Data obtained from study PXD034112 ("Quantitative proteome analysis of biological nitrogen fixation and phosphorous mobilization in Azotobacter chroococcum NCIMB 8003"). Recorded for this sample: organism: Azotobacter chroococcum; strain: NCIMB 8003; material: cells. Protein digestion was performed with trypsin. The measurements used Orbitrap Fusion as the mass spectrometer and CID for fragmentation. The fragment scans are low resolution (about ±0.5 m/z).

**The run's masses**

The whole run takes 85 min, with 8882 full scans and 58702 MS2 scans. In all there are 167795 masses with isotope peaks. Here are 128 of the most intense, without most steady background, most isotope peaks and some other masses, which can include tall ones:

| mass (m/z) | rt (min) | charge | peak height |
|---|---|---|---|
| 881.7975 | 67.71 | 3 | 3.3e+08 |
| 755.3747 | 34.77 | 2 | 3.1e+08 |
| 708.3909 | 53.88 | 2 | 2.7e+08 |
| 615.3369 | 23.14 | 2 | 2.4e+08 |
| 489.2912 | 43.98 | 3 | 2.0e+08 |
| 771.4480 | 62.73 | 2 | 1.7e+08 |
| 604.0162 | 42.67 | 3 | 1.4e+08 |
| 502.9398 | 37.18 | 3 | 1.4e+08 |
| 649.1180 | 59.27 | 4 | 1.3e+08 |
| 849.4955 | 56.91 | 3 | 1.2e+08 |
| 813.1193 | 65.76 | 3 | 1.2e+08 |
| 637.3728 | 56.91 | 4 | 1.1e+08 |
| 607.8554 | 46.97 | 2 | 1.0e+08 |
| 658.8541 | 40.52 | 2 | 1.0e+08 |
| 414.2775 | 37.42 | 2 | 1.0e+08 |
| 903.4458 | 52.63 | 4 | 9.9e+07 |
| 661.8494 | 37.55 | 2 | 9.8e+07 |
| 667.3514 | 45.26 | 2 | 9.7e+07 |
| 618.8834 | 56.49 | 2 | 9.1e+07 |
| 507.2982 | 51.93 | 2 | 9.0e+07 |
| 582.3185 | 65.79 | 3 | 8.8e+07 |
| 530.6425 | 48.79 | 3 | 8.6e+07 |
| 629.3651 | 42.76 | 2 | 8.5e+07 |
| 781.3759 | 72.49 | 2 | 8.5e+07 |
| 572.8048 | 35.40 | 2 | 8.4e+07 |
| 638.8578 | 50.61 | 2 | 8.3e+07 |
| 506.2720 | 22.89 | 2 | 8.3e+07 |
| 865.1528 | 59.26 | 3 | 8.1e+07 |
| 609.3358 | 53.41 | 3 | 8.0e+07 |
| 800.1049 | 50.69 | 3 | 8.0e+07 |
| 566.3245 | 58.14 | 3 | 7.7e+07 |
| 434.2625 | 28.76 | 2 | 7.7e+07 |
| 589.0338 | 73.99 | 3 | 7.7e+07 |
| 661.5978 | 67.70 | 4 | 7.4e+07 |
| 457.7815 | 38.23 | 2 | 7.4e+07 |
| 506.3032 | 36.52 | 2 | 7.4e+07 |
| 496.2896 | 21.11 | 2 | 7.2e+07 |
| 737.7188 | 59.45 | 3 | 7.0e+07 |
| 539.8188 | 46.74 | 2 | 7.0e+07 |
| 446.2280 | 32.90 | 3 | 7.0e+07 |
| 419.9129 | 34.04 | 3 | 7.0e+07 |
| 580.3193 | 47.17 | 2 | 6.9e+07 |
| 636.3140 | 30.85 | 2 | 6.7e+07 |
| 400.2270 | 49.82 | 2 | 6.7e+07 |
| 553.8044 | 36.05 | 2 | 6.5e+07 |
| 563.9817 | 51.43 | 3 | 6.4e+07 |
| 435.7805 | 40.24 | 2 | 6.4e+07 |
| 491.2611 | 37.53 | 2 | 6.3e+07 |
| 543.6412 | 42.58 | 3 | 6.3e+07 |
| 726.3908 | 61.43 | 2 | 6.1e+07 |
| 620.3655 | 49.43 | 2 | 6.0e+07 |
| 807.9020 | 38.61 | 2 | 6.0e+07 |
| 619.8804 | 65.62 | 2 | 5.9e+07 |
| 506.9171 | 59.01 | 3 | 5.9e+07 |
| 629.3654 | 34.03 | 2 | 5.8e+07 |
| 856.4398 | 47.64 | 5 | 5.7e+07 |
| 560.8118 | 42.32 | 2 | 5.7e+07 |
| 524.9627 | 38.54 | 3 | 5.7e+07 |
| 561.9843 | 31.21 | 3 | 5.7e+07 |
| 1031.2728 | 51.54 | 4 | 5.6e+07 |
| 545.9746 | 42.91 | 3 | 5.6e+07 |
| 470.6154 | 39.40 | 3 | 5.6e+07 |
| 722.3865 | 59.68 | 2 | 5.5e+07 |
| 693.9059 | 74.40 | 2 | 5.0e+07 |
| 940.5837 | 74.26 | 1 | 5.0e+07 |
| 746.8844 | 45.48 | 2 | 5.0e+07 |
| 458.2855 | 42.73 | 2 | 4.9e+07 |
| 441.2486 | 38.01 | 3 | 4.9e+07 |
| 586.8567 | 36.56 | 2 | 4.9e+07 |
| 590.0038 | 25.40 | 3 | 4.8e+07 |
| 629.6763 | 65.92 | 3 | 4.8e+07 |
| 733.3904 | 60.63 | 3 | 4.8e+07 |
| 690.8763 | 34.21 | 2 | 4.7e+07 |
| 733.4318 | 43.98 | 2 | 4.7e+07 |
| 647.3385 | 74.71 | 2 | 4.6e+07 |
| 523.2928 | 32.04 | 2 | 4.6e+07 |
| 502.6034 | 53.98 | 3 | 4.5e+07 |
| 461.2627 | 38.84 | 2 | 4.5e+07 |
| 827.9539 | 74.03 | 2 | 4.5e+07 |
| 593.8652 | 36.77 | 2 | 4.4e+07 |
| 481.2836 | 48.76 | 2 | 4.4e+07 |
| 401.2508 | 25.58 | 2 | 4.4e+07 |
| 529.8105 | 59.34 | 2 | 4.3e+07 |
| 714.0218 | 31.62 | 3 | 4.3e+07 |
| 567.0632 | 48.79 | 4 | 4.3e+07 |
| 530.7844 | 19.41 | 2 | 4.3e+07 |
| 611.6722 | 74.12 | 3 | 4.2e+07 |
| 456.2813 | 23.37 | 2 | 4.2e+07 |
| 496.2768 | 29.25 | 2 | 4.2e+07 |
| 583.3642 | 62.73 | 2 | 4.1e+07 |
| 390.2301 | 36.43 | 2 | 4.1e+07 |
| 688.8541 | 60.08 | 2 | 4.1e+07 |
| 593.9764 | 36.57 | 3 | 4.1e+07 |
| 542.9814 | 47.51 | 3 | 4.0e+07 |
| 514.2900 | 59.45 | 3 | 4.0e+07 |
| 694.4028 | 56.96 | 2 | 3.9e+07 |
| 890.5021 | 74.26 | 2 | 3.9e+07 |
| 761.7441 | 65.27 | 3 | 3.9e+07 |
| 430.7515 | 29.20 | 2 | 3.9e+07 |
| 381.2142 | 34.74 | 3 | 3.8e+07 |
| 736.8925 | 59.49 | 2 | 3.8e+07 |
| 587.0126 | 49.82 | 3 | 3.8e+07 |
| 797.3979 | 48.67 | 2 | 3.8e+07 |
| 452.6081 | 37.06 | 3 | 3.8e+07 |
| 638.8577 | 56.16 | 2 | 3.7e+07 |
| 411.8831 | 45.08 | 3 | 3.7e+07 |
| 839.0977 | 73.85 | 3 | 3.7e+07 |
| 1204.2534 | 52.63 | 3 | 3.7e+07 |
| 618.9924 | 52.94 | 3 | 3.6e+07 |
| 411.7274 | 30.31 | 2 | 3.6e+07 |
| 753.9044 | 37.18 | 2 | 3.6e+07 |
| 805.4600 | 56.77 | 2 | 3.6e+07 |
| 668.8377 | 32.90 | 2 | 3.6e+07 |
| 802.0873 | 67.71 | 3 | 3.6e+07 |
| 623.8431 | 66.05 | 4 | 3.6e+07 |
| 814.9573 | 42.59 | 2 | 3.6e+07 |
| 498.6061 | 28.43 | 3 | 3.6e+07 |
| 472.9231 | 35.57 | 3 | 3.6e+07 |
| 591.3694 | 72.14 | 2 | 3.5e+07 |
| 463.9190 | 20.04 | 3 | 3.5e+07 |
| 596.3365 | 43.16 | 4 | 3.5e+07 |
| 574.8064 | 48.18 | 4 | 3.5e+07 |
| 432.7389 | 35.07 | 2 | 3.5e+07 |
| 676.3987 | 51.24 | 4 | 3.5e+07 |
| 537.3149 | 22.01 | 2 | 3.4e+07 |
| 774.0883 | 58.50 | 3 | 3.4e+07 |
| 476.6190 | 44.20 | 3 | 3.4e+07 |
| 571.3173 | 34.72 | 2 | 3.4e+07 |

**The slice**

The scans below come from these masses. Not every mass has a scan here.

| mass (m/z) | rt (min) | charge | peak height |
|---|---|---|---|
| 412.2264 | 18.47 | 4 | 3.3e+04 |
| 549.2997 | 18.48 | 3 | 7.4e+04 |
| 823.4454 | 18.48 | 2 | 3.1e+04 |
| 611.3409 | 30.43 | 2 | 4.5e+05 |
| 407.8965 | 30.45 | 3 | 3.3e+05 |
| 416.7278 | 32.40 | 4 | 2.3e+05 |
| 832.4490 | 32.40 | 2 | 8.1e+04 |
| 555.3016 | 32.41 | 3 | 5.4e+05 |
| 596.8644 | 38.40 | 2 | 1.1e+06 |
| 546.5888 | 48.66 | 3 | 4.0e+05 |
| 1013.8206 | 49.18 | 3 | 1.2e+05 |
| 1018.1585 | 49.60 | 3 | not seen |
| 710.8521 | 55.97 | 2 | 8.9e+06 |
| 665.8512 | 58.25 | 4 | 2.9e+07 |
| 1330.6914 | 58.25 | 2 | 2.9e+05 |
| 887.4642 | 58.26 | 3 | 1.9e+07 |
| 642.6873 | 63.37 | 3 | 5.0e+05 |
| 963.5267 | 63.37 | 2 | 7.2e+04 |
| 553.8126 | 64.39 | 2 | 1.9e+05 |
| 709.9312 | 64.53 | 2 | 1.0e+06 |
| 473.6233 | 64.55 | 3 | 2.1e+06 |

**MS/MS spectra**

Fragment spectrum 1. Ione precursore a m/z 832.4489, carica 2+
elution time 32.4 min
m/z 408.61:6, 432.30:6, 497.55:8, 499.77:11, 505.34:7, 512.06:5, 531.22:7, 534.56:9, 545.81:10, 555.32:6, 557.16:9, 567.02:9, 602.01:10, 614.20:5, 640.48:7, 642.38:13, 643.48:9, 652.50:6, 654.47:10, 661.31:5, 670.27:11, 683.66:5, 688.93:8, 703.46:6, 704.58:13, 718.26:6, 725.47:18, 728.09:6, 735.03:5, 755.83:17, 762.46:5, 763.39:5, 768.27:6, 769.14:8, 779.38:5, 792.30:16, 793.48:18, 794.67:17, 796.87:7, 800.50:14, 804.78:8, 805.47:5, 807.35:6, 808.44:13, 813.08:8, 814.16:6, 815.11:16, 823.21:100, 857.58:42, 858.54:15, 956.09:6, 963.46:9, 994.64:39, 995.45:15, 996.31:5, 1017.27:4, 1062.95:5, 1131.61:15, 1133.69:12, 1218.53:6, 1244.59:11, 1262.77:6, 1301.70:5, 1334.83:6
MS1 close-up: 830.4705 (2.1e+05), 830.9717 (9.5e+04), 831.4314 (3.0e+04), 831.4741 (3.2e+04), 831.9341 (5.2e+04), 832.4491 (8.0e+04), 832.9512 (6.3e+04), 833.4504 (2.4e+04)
Matched peaks: 531.22 y5, 800.50 y8 +VVA, 857.58 y9 +G, 994.64 y10 +H, 1131.61 y11 +H, 704.58 y13²⁺ +YL, 670.27 b7, 807.35 b8 +H, 963.46 b10 +GV, 1133.69 b12 +VA, 1262.77 b13 +E, 652.50 b7-H2O, 1301.70 b14-H2O, 505.34 a6, 642.38 a7, 779.38 a8, 1244.59 y12 or b13-H2O, 823.21 precursor-H2O²⁺, 858.54 y9 13C, 995.45 y10 13C
Putative peptide: AGGAYLHHGVVAEGGLR [99%]

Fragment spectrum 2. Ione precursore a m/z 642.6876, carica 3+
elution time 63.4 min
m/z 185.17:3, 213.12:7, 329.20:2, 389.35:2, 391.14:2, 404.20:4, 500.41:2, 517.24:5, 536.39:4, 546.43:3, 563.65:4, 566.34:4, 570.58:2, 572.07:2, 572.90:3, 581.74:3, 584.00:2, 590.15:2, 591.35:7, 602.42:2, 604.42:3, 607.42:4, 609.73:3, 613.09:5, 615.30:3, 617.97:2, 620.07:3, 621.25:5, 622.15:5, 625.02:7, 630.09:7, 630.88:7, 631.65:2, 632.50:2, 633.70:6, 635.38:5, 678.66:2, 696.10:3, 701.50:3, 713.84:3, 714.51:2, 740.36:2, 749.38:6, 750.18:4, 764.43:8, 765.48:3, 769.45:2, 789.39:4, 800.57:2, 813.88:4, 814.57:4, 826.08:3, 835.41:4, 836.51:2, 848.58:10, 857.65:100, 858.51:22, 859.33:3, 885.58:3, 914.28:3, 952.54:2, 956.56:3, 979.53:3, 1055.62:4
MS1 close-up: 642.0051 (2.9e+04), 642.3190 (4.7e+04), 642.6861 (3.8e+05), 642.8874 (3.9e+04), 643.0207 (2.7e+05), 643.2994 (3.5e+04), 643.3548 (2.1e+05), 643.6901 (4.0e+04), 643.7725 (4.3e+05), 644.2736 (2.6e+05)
Matched peaks: 389.35 y3 +LEK, 536.39 y4 +F, 635.38 y5 +V, 764.43 y6 +E, 835.41 y7 +A, 979.53 y9 +GS, 713.84 y13²⁺, 749.38 y14²⁺ +A, 813.88 y15²⁺ +E, 857.65 y16²⁺ +S, 213.12 b2 +VI, 800.57 b8, 546.43 b11²⁺ +FGS, 769.45 b15²⁺, 826.08 b16²⁺ +L, 848.58 y16-H2O²⁺, 185.17 a2, 765.48 y6 13C, 836.51 y7 13C
Putative peptide: VISEATKAFGSAEVFLEK [99%]

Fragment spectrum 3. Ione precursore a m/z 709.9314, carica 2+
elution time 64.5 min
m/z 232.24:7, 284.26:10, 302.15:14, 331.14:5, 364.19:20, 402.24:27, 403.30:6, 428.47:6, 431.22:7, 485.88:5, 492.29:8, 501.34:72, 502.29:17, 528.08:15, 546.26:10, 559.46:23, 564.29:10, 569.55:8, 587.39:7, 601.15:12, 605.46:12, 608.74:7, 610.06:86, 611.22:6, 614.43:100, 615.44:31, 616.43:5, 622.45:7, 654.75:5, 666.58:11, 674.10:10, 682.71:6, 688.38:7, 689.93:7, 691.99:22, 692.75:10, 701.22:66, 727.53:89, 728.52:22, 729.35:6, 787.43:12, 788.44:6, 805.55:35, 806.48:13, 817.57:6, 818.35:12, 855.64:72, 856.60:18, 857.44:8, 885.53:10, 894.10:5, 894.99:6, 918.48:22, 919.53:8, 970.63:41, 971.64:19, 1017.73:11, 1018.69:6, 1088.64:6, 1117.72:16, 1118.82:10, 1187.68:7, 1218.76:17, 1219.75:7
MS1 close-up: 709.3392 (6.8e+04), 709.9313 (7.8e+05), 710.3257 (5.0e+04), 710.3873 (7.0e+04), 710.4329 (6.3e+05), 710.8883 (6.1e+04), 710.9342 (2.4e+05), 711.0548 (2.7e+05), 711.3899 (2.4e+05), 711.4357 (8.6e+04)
Matched peaks: 232.24 y2 +GR, 331.14 y3 +V, 402.24 y4 +A, 501.34 y5 +V, 614.43 y6 +I, 727.53 y7 +L, 364.19 y7²⁺, 855.64 y8 +K, 428.47 y8²⁺, 970.63 y9 +D, 485.88 y9²⁺, 1117.72 y10 +F, 559.46 y10²⁺, 1218.76 y11 +T, 610.06 y11²⁺, 666.58 y12²⁺ +L, 302.15 b3 +SLT, 564.29 b5 +FD, 805.55 b7 +KL, 918.48 b8 +I, 1017.73 b9 +V, 1088.64 b10 +A, 1187.68 b11 +V, 284.26 b3-H2O, 431.22 b4-H2O, 546.26 b5-H2O, 787.43 b7-H2O, 701.22 precursor-H2O²⁺, 403.30 y4 13C, 502.29 y5 13C, 615.44 y6 13C, 728.52 y7 13C, 806.48 b7 13C, 856.60 y8 13C, 919.53 b8 13C, 971.64 y9 13C, 1018.69 b9 13C, 1118.82 y10 13C, 1219.75 y11 13C
Putative peptide: SLTFDKLIVAVGR [99%]

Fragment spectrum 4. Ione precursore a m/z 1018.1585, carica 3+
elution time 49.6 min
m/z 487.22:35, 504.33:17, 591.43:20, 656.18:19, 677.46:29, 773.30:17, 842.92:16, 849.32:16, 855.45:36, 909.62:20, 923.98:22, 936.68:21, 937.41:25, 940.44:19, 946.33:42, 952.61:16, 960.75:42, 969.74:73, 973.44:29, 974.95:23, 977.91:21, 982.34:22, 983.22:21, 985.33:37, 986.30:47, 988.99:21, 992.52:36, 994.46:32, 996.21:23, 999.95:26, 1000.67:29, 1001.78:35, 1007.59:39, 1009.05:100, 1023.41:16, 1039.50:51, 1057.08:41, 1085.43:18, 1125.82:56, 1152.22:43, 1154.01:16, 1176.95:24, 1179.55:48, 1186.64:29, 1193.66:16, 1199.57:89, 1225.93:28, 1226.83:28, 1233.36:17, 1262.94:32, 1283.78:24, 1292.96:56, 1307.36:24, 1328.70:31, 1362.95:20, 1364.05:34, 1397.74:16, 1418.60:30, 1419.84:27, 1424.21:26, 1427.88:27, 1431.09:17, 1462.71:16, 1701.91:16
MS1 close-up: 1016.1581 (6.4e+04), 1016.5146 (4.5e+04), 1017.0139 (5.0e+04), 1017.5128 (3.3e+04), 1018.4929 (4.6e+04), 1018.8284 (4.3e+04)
Matched peaks: 487.22 y5, 969.74 y9, 677.46 y12²⁺ +LRD, 591.43 y15³⁺ +EC[Carbamidomethyl]E, 1000.67 y17²⁺ +LD, 1057.08 y18²⁺ +L, 1125.82 y19²⁺ +H, 1362.95 y24²⁺, 994.46 y26³⁺ +QQ, 656.18 b7, 940.44 b9 +FH, 985.33 b17²⁺, 1225.93 b21²⁺, 1283.78 b22²⁺ +D
Putative peptide: AQQAAADFHLLDEC[Carbamidomethyl]ELRDTHEDGGVVR [30%]; AQQAAADFHVLDEC[Carbamidomethyl]E[Methyl]LRDTHEDGGVVR [15%]; AQQAAADFHVLDE[Methyl]C[Carbamidomethyl]ELRDTHEDGGVVR [15%]; AQQAAADFHVLD[Methyl]EC[Carbamidomethyl]ELRDTHEDGGVVR [10%]; another sequence or form [30%]

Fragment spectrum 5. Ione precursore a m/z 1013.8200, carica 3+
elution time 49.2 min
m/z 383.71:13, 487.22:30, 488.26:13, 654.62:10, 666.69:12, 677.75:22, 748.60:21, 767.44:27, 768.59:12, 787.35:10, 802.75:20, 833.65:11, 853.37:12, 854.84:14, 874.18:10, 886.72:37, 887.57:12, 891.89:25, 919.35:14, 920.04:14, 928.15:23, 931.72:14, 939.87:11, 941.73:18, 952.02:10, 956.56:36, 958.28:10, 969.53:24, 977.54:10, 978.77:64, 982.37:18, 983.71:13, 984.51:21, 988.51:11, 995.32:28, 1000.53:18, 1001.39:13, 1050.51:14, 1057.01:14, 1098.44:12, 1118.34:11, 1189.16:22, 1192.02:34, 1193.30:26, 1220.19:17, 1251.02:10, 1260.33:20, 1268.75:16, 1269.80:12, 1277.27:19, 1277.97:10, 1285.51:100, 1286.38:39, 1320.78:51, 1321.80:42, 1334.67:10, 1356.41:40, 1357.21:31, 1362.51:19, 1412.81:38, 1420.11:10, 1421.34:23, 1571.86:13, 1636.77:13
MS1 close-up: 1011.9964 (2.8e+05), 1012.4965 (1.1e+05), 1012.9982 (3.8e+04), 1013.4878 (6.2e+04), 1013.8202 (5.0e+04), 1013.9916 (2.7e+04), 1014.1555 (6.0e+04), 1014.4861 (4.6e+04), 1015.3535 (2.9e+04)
Matched peaks: 487.22 y5, 969.53 y9, 886.72 y15²⁺, 1000.53 y17²⁺ +LD, 1192.02 y20²⁺ +FHV, 833.65 y21³⁺ +D, 1285.51 y22²⁺ +A, 1320.78 y23²⁺ +A, 1356.41 y24²⁺ +A, 1420.11 y25²⁺ +Q, 488.26 y5 13C
Putative peptide: AQQAAADFHVLDEC[Carbamidomethyl]ELRDTHEDGGVVR via the M+1 peak [80%]; AQ[Deamidated]QAAADFHVLDEC[Carbamidomethyl]ELRDTHEDGGVVR [5%]
The extra dalton could be deamidation or an isotope peak.

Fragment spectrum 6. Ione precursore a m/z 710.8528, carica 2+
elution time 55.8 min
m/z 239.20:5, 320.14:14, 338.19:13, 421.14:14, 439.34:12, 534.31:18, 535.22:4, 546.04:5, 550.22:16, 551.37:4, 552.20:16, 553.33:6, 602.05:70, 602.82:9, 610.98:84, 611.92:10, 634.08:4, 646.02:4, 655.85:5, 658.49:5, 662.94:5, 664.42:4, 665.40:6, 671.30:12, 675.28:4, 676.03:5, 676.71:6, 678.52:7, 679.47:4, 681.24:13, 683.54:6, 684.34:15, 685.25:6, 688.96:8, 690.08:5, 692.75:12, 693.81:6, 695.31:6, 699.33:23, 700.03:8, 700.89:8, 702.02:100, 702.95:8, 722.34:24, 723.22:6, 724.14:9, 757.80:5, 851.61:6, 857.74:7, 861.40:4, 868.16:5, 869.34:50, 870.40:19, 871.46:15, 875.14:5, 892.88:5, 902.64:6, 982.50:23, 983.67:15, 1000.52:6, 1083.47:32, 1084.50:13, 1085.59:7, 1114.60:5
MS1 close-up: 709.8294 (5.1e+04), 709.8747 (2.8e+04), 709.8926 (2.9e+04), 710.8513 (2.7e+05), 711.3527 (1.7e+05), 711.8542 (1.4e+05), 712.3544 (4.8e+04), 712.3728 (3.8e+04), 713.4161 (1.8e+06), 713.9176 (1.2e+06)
Matched peaks: none made
Putative peptide: unidentified

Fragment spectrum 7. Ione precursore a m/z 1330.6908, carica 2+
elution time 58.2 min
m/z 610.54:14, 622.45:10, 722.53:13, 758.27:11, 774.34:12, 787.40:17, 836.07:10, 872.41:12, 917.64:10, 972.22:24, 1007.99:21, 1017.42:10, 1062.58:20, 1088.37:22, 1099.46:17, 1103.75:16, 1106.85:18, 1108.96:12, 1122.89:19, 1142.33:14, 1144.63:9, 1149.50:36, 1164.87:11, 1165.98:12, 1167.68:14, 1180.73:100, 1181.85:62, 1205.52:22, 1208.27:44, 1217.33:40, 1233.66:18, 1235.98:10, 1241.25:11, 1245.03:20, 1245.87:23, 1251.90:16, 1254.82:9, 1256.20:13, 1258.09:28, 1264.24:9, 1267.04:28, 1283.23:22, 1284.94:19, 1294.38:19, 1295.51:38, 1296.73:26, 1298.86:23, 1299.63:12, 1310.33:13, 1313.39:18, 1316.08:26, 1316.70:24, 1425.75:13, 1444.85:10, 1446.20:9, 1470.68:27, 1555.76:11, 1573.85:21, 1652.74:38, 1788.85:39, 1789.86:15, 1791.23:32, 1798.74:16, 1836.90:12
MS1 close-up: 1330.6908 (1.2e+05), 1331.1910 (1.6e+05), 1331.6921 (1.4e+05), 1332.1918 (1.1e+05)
Matched peaks: 1062.58 y10, 722.53 y13²⁺ +QPR, 1788.85 y16 +TDE, 1180.73 y21²⁺, 610.54 b6, 872.41 b8 +FD, 1088.37 b10 +TD, 1217.33 b11 +E, 1798.74 b16, 1555.76 y14-NH3, 1652.74 b15-NH3, 1425.75 y13-H2O or b13-NH3, 1789.86 y16 13C
Putative peptide: KGDPIVFDTDEQPRAETTLEALSK [90%]

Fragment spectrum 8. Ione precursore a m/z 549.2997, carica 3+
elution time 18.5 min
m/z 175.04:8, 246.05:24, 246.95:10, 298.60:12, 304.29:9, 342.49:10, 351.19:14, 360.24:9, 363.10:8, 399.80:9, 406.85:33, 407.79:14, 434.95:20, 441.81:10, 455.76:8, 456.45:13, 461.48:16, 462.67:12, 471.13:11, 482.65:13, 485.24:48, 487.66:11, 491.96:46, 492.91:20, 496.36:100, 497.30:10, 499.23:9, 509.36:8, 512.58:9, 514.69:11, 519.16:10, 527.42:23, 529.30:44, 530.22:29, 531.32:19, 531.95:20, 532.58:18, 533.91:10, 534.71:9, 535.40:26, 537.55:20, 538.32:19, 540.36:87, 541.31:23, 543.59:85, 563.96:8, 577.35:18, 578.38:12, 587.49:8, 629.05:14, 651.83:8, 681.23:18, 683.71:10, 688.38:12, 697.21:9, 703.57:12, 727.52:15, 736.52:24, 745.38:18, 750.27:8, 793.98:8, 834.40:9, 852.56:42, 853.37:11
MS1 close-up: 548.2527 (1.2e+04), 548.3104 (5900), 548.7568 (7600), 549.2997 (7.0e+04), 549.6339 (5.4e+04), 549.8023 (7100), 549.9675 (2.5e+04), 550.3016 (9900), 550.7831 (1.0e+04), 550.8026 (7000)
Matched peaks: 175.04 y1 +R, 363.10 y3 +TS, 577.35 y5 +TL, 834.40 y7 +KE, 745.38 y13²⁺, 499.23 b4, 406.85 b7²⁺ +PSE, 535.40 b9²⁺ +KE, 688.38 y6-H2O, 736.52 b13²⁺ or y13-H2O²⁺, 543.59 precursor-H2O³⁺
Putative peptide: REGRPSEKETLTSR [99%]

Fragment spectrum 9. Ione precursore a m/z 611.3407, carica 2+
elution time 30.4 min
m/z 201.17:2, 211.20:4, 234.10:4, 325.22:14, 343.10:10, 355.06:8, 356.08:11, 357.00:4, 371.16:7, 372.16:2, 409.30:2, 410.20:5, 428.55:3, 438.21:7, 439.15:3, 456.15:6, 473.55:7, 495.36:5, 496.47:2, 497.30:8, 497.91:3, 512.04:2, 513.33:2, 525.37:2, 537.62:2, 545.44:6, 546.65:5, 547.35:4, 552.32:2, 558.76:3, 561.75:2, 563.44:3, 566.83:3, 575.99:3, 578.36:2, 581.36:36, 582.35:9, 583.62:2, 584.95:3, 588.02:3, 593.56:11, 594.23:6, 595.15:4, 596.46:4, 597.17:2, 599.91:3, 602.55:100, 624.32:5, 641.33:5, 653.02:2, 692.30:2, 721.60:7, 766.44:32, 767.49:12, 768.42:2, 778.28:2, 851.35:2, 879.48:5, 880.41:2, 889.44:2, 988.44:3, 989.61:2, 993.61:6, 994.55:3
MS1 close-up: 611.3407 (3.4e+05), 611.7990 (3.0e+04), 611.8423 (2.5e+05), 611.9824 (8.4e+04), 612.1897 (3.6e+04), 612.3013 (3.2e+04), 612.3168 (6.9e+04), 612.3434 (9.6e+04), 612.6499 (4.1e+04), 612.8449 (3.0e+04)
Matched peaks: 234.10 y2 +SK, 371.16 y3 +H, 581.36 y5 +PI, 355.06 y6²⁺ +Q, 766.44 y7 +G, 879.48 y8 +L, 993.61 y9 +N, 497.30 y9²⁺, 343.10 b3 +EVN, 456.15 b4 +L, 513.33 b5 +G, 641.33 b6 +Q, 988.44 b9 +PIH, 211.20 b2-H2O, 325.22 b3-H2O, 438.21 b4-H2O, 624.32 b6-NH3, 201.17 a2, 602.55 precursor-H2O²⁺, 372.16 y3 13C, 582.35 y5 13C, 767.49 y7 13C, 880.41 y8 13C, 989.61 b9 13C, 994.55 y9 13C
Putative peptide: EVNLGQPIHSK [99%]

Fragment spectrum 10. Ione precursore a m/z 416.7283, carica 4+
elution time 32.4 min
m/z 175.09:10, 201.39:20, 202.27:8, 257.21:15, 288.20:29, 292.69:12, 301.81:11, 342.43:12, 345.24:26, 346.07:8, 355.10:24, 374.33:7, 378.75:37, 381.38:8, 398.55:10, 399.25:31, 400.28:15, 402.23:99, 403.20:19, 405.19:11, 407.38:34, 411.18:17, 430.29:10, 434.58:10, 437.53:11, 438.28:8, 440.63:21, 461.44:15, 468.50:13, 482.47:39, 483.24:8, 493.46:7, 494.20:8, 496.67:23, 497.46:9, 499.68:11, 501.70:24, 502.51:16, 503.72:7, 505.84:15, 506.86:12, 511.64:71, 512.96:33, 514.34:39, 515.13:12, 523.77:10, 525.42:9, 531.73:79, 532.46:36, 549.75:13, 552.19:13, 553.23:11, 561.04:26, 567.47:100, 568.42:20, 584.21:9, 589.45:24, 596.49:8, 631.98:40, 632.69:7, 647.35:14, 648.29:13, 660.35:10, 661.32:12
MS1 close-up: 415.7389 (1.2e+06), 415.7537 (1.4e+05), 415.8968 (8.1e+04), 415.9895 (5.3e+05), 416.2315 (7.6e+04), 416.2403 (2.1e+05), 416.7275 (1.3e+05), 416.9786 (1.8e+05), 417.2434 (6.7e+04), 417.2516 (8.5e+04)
Matched peaks: 175.09 y1 +R, 288.20 y2 +L, 345.24 y3 +G, 402.23 y4 +G, 512.96 y15³⁺, 257.21 b4, 482.47 b10²⁺, 567.47 b12²⁺ +VA, 378.75 b12³⁺, 631.98 b13²⁺ +E, 660.35 b14²⁺ +G, 531.73 b11²⁺ or y16³⁺, 403.20 y4 13C
Putative peptide: AGGAYLHHGVVAEGGLR [99%]

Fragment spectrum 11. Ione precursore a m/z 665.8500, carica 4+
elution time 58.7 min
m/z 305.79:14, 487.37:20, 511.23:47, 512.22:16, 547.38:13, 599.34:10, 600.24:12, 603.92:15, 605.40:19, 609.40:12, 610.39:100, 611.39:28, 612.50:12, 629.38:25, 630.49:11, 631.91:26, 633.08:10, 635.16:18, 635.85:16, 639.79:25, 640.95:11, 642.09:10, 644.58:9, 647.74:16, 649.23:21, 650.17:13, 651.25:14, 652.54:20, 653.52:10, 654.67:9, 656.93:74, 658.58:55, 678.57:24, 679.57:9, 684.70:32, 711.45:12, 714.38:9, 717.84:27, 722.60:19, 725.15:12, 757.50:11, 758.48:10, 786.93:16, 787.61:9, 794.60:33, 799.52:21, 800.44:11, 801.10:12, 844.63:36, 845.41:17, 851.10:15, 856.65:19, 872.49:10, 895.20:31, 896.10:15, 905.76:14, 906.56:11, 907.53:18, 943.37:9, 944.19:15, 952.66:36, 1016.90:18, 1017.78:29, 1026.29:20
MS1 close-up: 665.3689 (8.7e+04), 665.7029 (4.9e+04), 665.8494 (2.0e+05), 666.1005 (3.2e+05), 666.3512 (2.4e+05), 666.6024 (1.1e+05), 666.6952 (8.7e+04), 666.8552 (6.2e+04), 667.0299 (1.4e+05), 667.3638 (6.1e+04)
The same neutral mass as scan 7, in a different charge state and at about the same time. Recurring here: scan 7's b6, b8 and y13²⁺.
Matched peaks: 547.38 y5, 658.58 y12²⁺, 722.60 y13²⁺ +Q, 786.93 y14²⁺ +E, 844.63 y15²⁺ +D, 895.20 y16²⁺ +T, 952.66 y17²⁺ +D, 1026.29 y18²⁺ +F, 684.70 y18³⁺, 511.23 b5, 610.39 b6 +V, 305.79 b6²⁺, 757.50 b7 +F, 872.49 b8 +D, 609.40 b11²⁺ +TDE, 512.22 b5 13C, 611.39 b6 13C
Putative peptide: KGDPIVFDTDEQPRAETTLEALSK [99%]

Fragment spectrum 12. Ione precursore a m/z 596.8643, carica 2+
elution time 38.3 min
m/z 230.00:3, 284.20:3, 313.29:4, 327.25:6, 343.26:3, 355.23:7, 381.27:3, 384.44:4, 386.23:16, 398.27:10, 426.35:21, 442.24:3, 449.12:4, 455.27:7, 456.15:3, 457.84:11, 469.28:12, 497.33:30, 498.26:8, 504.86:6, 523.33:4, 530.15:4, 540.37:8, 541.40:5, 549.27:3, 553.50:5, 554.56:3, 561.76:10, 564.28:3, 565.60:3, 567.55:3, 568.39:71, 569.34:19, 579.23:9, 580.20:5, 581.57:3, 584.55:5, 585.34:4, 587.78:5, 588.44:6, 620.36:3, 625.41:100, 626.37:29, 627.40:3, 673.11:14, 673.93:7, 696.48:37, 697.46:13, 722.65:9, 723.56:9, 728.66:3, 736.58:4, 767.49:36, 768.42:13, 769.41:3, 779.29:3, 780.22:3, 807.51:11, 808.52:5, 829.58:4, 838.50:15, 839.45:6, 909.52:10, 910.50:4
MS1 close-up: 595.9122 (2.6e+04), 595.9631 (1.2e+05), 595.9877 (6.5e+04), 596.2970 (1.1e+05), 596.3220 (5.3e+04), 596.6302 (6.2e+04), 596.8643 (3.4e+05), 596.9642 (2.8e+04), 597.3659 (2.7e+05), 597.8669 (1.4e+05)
Matched peaks: 386.23 y4, 625.41 y7 +PAA, 696.48 y8 +A, 767.49 y9 +A, 838.50 y10 +A, 909.52 y11 +A, 455.27 y11²⁺, 504.86 y12²⁺ +V, 284.20 b3 +LAV, 355.23 b4 +A, 426.35 b5 +A, 497.33 b6 +A, 568.39 b7 +A, 736.58 b9 +PA, 807.51 b10 +A, 327.25 a4, 398.27 a5, 469.28 a6, 540.37 y13²⁺ or a7, 498.26 b6 13C, 569.34 b7 13C, 626.37 y7 13C, 697.46 y8 13C, 768.42 y9 13C, 808.52 b10 13C, 839.45 y10 13C, 910.50 y11 13C
Putative peptide: LAVAAAAPAAPAAK [99%]

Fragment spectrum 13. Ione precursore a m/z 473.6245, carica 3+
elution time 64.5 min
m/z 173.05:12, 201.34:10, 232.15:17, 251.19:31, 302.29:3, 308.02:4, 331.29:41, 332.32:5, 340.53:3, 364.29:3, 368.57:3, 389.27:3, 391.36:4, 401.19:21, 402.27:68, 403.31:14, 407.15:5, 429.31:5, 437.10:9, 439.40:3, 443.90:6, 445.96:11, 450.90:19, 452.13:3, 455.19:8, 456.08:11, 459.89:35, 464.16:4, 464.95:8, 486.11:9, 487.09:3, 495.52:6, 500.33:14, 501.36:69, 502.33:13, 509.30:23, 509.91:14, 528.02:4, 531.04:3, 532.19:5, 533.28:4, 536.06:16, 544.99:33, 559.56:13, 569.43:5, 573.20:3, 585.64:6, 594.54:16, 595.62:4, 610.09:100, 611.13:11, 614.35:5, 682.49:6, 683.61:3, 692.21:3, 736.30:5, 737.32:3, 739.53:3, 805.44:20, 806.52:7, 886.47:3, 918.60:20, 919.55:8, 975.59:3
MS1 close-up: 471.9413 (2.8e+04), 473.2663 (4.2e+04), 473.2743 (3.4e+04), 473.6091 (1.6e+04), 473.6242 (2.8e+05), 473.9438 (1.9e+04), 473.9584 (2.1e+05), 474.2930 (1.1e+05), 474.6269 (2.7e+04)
Same neutral mass as scan 3, at another charge and at about the same time. Recurring here: scan 3's y2, y3, y4, y5, y7²⁺, y9²⁺, y10²⁺ and y11²⁺.
Matched peaks: 232.15 y2 +GR, 331.29 y3 +V, 402.27 y4 +A, 501.36 y5 +V, 251.19 y5²⁺, 364.29 y7²⁺ +LI, 486.11 y9²⁺ +DK, 559.56 y10²⁺ +F, 610.09 y11²⁺ +T, 302.29 b3 +SLT, 805.44 b7, 918.60 b8 +I, 459.89 b8²⁺, 509.30 b9²⁺ +V, 544.99 b10²⁺ +A, 594.54 b11²⁺ +V, 450.90 b8-H2O²⁺, 500.33 b9-H2O²⁺, 536.06 b10-H2O²⁺, 502.33 y5 13C, 806.52 b7 13C, 919.55 b8 13C
Putative peptide: SLTFDKLIVAVGR [99%]

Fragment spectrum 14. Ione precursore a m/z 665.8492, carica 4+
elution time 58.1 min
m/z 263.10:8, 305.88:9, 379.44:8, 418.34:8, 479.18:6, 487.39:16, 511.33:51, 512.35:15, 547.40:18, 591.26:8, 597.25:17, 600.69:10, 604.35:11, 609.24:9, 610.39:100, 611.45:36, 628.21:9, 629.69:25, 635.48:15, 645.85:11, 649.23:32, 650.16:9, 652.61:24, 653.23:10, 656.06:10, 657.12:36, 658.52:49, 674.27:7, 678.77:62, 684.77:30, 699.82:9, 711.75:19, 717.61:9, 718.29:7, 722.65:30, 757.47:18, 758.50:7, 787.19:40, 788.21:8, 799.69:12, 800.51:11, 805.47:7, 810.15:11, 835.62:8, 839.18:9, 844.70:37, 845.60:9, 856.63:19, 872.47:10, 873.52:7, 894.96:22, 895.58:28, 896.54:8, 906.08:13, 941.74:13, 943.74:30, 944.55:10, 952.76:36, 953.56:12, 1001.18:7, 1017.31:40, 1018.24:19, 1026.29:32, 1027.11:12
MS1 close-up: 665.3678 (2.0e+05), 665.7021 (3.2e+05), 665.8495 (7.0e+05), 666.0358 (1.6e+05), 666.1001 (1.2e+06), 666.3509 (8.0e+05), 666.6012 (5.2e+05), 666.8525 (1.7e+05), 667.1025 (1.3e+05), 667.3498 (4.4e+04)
The same neutral mass as scan 7, in a different charge state and at about the same time. Shared peaks include that scan's b6, b8 and y13²⁺.
Matched peaks: 418.34 y4, 547.40 y5 +E, 658.52 y12²⁺, 722.65 y13²⁺ +Q, 787.19 y14²⁺ +E, 844.70 y15²⁺ +D, 894.96 y16²⁺ +T, 597.25 y16³⁺, 952.76 y17²⁺ +D, 635.48 y17³⁺, 1026.29 y18²⁺ +F, 684.77 y18³⁺, 717.61 y19³⁺ +V, 511.33 b5, 610.39 b6 +V, 305.88 b6²⁺, 757.47 b7 +F, 379.44 b7²⁺, 872.47 b8 +D, 487.39 b9²⁺ +T, 1001.18 b18²⁺, 512.35 b5 13C, 611.45 b6 13C, 758.50 b7 13C, 873.52 b8 13C
Putative peptide: KGDPIVFDTDEQPRAETTLEALSK [99%]

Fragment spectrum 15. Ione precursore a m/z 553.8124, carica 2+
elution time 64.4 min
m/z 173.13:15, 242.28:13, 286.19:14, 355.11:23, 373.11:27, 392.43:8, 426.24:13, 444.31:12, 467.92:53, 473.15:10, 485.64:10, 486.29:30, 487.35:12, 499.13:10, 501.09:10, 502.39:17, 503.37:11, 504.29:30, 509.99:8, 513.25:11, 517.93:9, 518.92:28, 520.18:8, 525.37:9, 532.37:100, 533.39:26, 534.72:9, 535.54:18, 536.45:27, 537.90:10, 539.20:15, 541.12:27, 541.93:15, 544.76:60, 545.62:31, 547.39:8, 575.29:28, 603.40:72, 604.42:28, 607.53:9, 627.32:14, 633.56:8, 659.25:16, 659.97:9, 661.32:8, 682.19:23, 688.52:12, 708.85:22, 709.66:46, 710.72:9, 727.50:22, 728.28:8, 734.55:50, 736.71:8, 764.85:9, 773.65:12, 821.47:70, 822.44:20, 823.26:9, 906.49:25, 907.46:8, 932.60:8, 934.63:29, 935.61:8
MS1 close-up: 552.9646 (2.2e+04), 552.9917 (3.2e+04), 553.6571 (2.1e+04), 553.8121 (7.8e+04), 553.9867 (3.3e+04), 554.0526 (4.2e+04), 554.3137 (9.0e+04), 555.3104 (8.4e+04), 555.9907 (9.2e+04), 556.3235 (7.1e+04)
Matched peaks: 532.37 y4, 603.40 y5 +A, 734.55 y6 +M, 821.47 y7 +S, 934.63 y8 +L, 467.92 y8²⁺, 173.13 b2 +TA, 286.19 b3 +L, 373.11 b4 +S, 504.29 b5 +M, 575.29 b6 +A, 932.60 b9 +PLF, 486.29 b5-H2O, 547.39 a6, 544.76 precursor-H2O²⁺, 487.35 b5-H2O 13C, 533.39 y4 13C, 604.42 y5 13C, 822.44 y7 13C, 935.61 y8 13C
Putative peptide: TALSMAPLFR [99%]

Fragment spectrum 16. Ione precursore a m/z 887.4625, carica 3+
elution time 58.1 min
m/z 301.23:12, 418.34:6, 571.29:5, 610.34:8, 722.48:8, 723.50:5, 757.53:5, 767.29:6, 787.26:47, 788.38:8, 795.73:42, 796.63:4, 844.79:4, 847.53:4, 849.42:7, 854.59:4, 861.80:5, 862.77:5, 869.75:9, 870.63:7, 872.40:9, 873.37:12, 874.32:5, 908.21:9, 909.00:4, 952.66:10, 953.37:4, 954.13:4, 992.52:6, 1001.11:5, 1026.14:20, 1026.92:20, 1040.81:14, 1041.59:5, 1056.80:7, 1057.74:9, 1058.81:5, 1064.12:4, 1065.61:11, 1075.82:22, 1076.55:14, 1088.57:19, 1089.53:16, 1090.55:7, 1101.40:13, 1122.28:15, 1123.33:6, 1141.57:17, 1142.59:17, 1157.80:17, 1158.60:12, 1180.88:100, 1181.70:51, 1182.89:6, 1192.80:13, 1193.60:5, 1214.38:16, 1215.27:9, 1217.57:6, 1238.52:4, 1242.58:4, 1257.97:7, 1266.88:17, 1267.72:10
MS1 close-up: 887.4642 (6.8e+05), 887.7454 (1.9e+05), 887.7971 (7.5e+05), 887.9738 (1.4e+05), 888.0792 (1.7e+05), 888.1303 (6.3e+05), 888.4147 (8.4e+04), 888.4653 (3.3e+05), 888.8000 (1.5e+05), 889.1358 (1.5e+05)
The same neutral mass as scan 7, at another charge and at about the same time. Shared peaks include scan 7's b6, b8, b10, b11 and y21²⁺.
Matched peaks: 418.34 y4, 787.26 y14²⁺, 952.66 y17²⁺ +DTD, 1026.14 y18²⁺ +F, 1075.82 y19²⁺ +V, 1180.88 y21²⁺ +PI, 1266.88 y23²⁺ +GD, 301.23 b3 +KGD, 610.34 b6 +PIV, 757.53 b7 +F, 872.40 b8 +D, 1088.57 b10 +TD, 1217.57 b11 +E, 1001.11 b18²⁺, 1057.74 b19²⁺ +L, 1122.28 b20²⁺ +E, 1157.80 b21²⁺ +A, 1214.38 b22²⁺ +L, 854.59 b8-H2O, 1089.53 b10 13C
Putative peptide: KGDPIVFDTDEQPRAETTLEALSK [99%]

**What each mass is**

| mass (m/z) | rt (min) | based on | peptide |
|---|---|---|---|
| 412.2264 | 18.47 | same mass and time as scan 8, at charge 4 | REGRPSEKETLTSR |
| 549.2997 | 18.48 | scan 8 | REGRPSEKETLTSR |
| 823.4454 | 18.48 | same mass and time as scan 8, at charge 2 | REGRPSEKETLTSR |
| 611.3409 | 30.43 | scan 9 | EVNLGQPIHSK |
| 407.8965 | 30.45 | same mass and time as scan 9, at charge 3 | EVNLGQPIHSK |
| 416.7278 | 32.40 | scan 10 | AGGAYLHHGVVAEGGLR |
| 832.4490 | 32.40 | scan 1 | AGGAYLHHGVVAEGGLR |
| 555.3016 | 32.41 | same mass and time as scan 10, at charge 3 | AGGAYLHHGVVAEGGLR |
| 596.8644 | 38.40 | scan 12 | LAVAAAAPAAPAAK |
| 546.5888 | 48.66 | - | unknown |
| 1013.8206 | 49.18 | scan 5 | AQQAAADFHVLDEC[Carbamidomethyl]ELRDTHEDGGVVR via the M+1 peak (uncertain) |
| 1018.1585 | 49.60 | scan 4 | AQQAAADFHLLDEC[Carbamidomethyl]ELRDTHEDGGVVR (only a guess) |
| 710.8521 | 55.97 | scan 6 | unknown |
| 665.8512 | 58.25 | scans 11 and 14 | KGDPIVFDTDEQPRAETTLEALSK |
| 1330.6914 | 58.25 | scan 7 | KGDPIVFDTDEQPRAETTLEALSK |
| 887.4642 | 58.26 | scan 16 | KGDPIVFDTDEQPRAETTLEALSK |
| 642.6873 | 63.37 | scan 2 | VISEATKAFGSAEVFLEK |
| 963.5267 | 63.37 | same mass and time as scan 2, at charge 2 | VISEATKAFGSAEVFLEK |
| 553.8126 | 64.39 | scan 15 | TALSMAPLFR |
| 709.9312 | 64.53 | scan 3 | SLTFDKLIVAVGR |
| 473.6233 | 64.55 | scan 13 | SLTFDKLIVAVGR |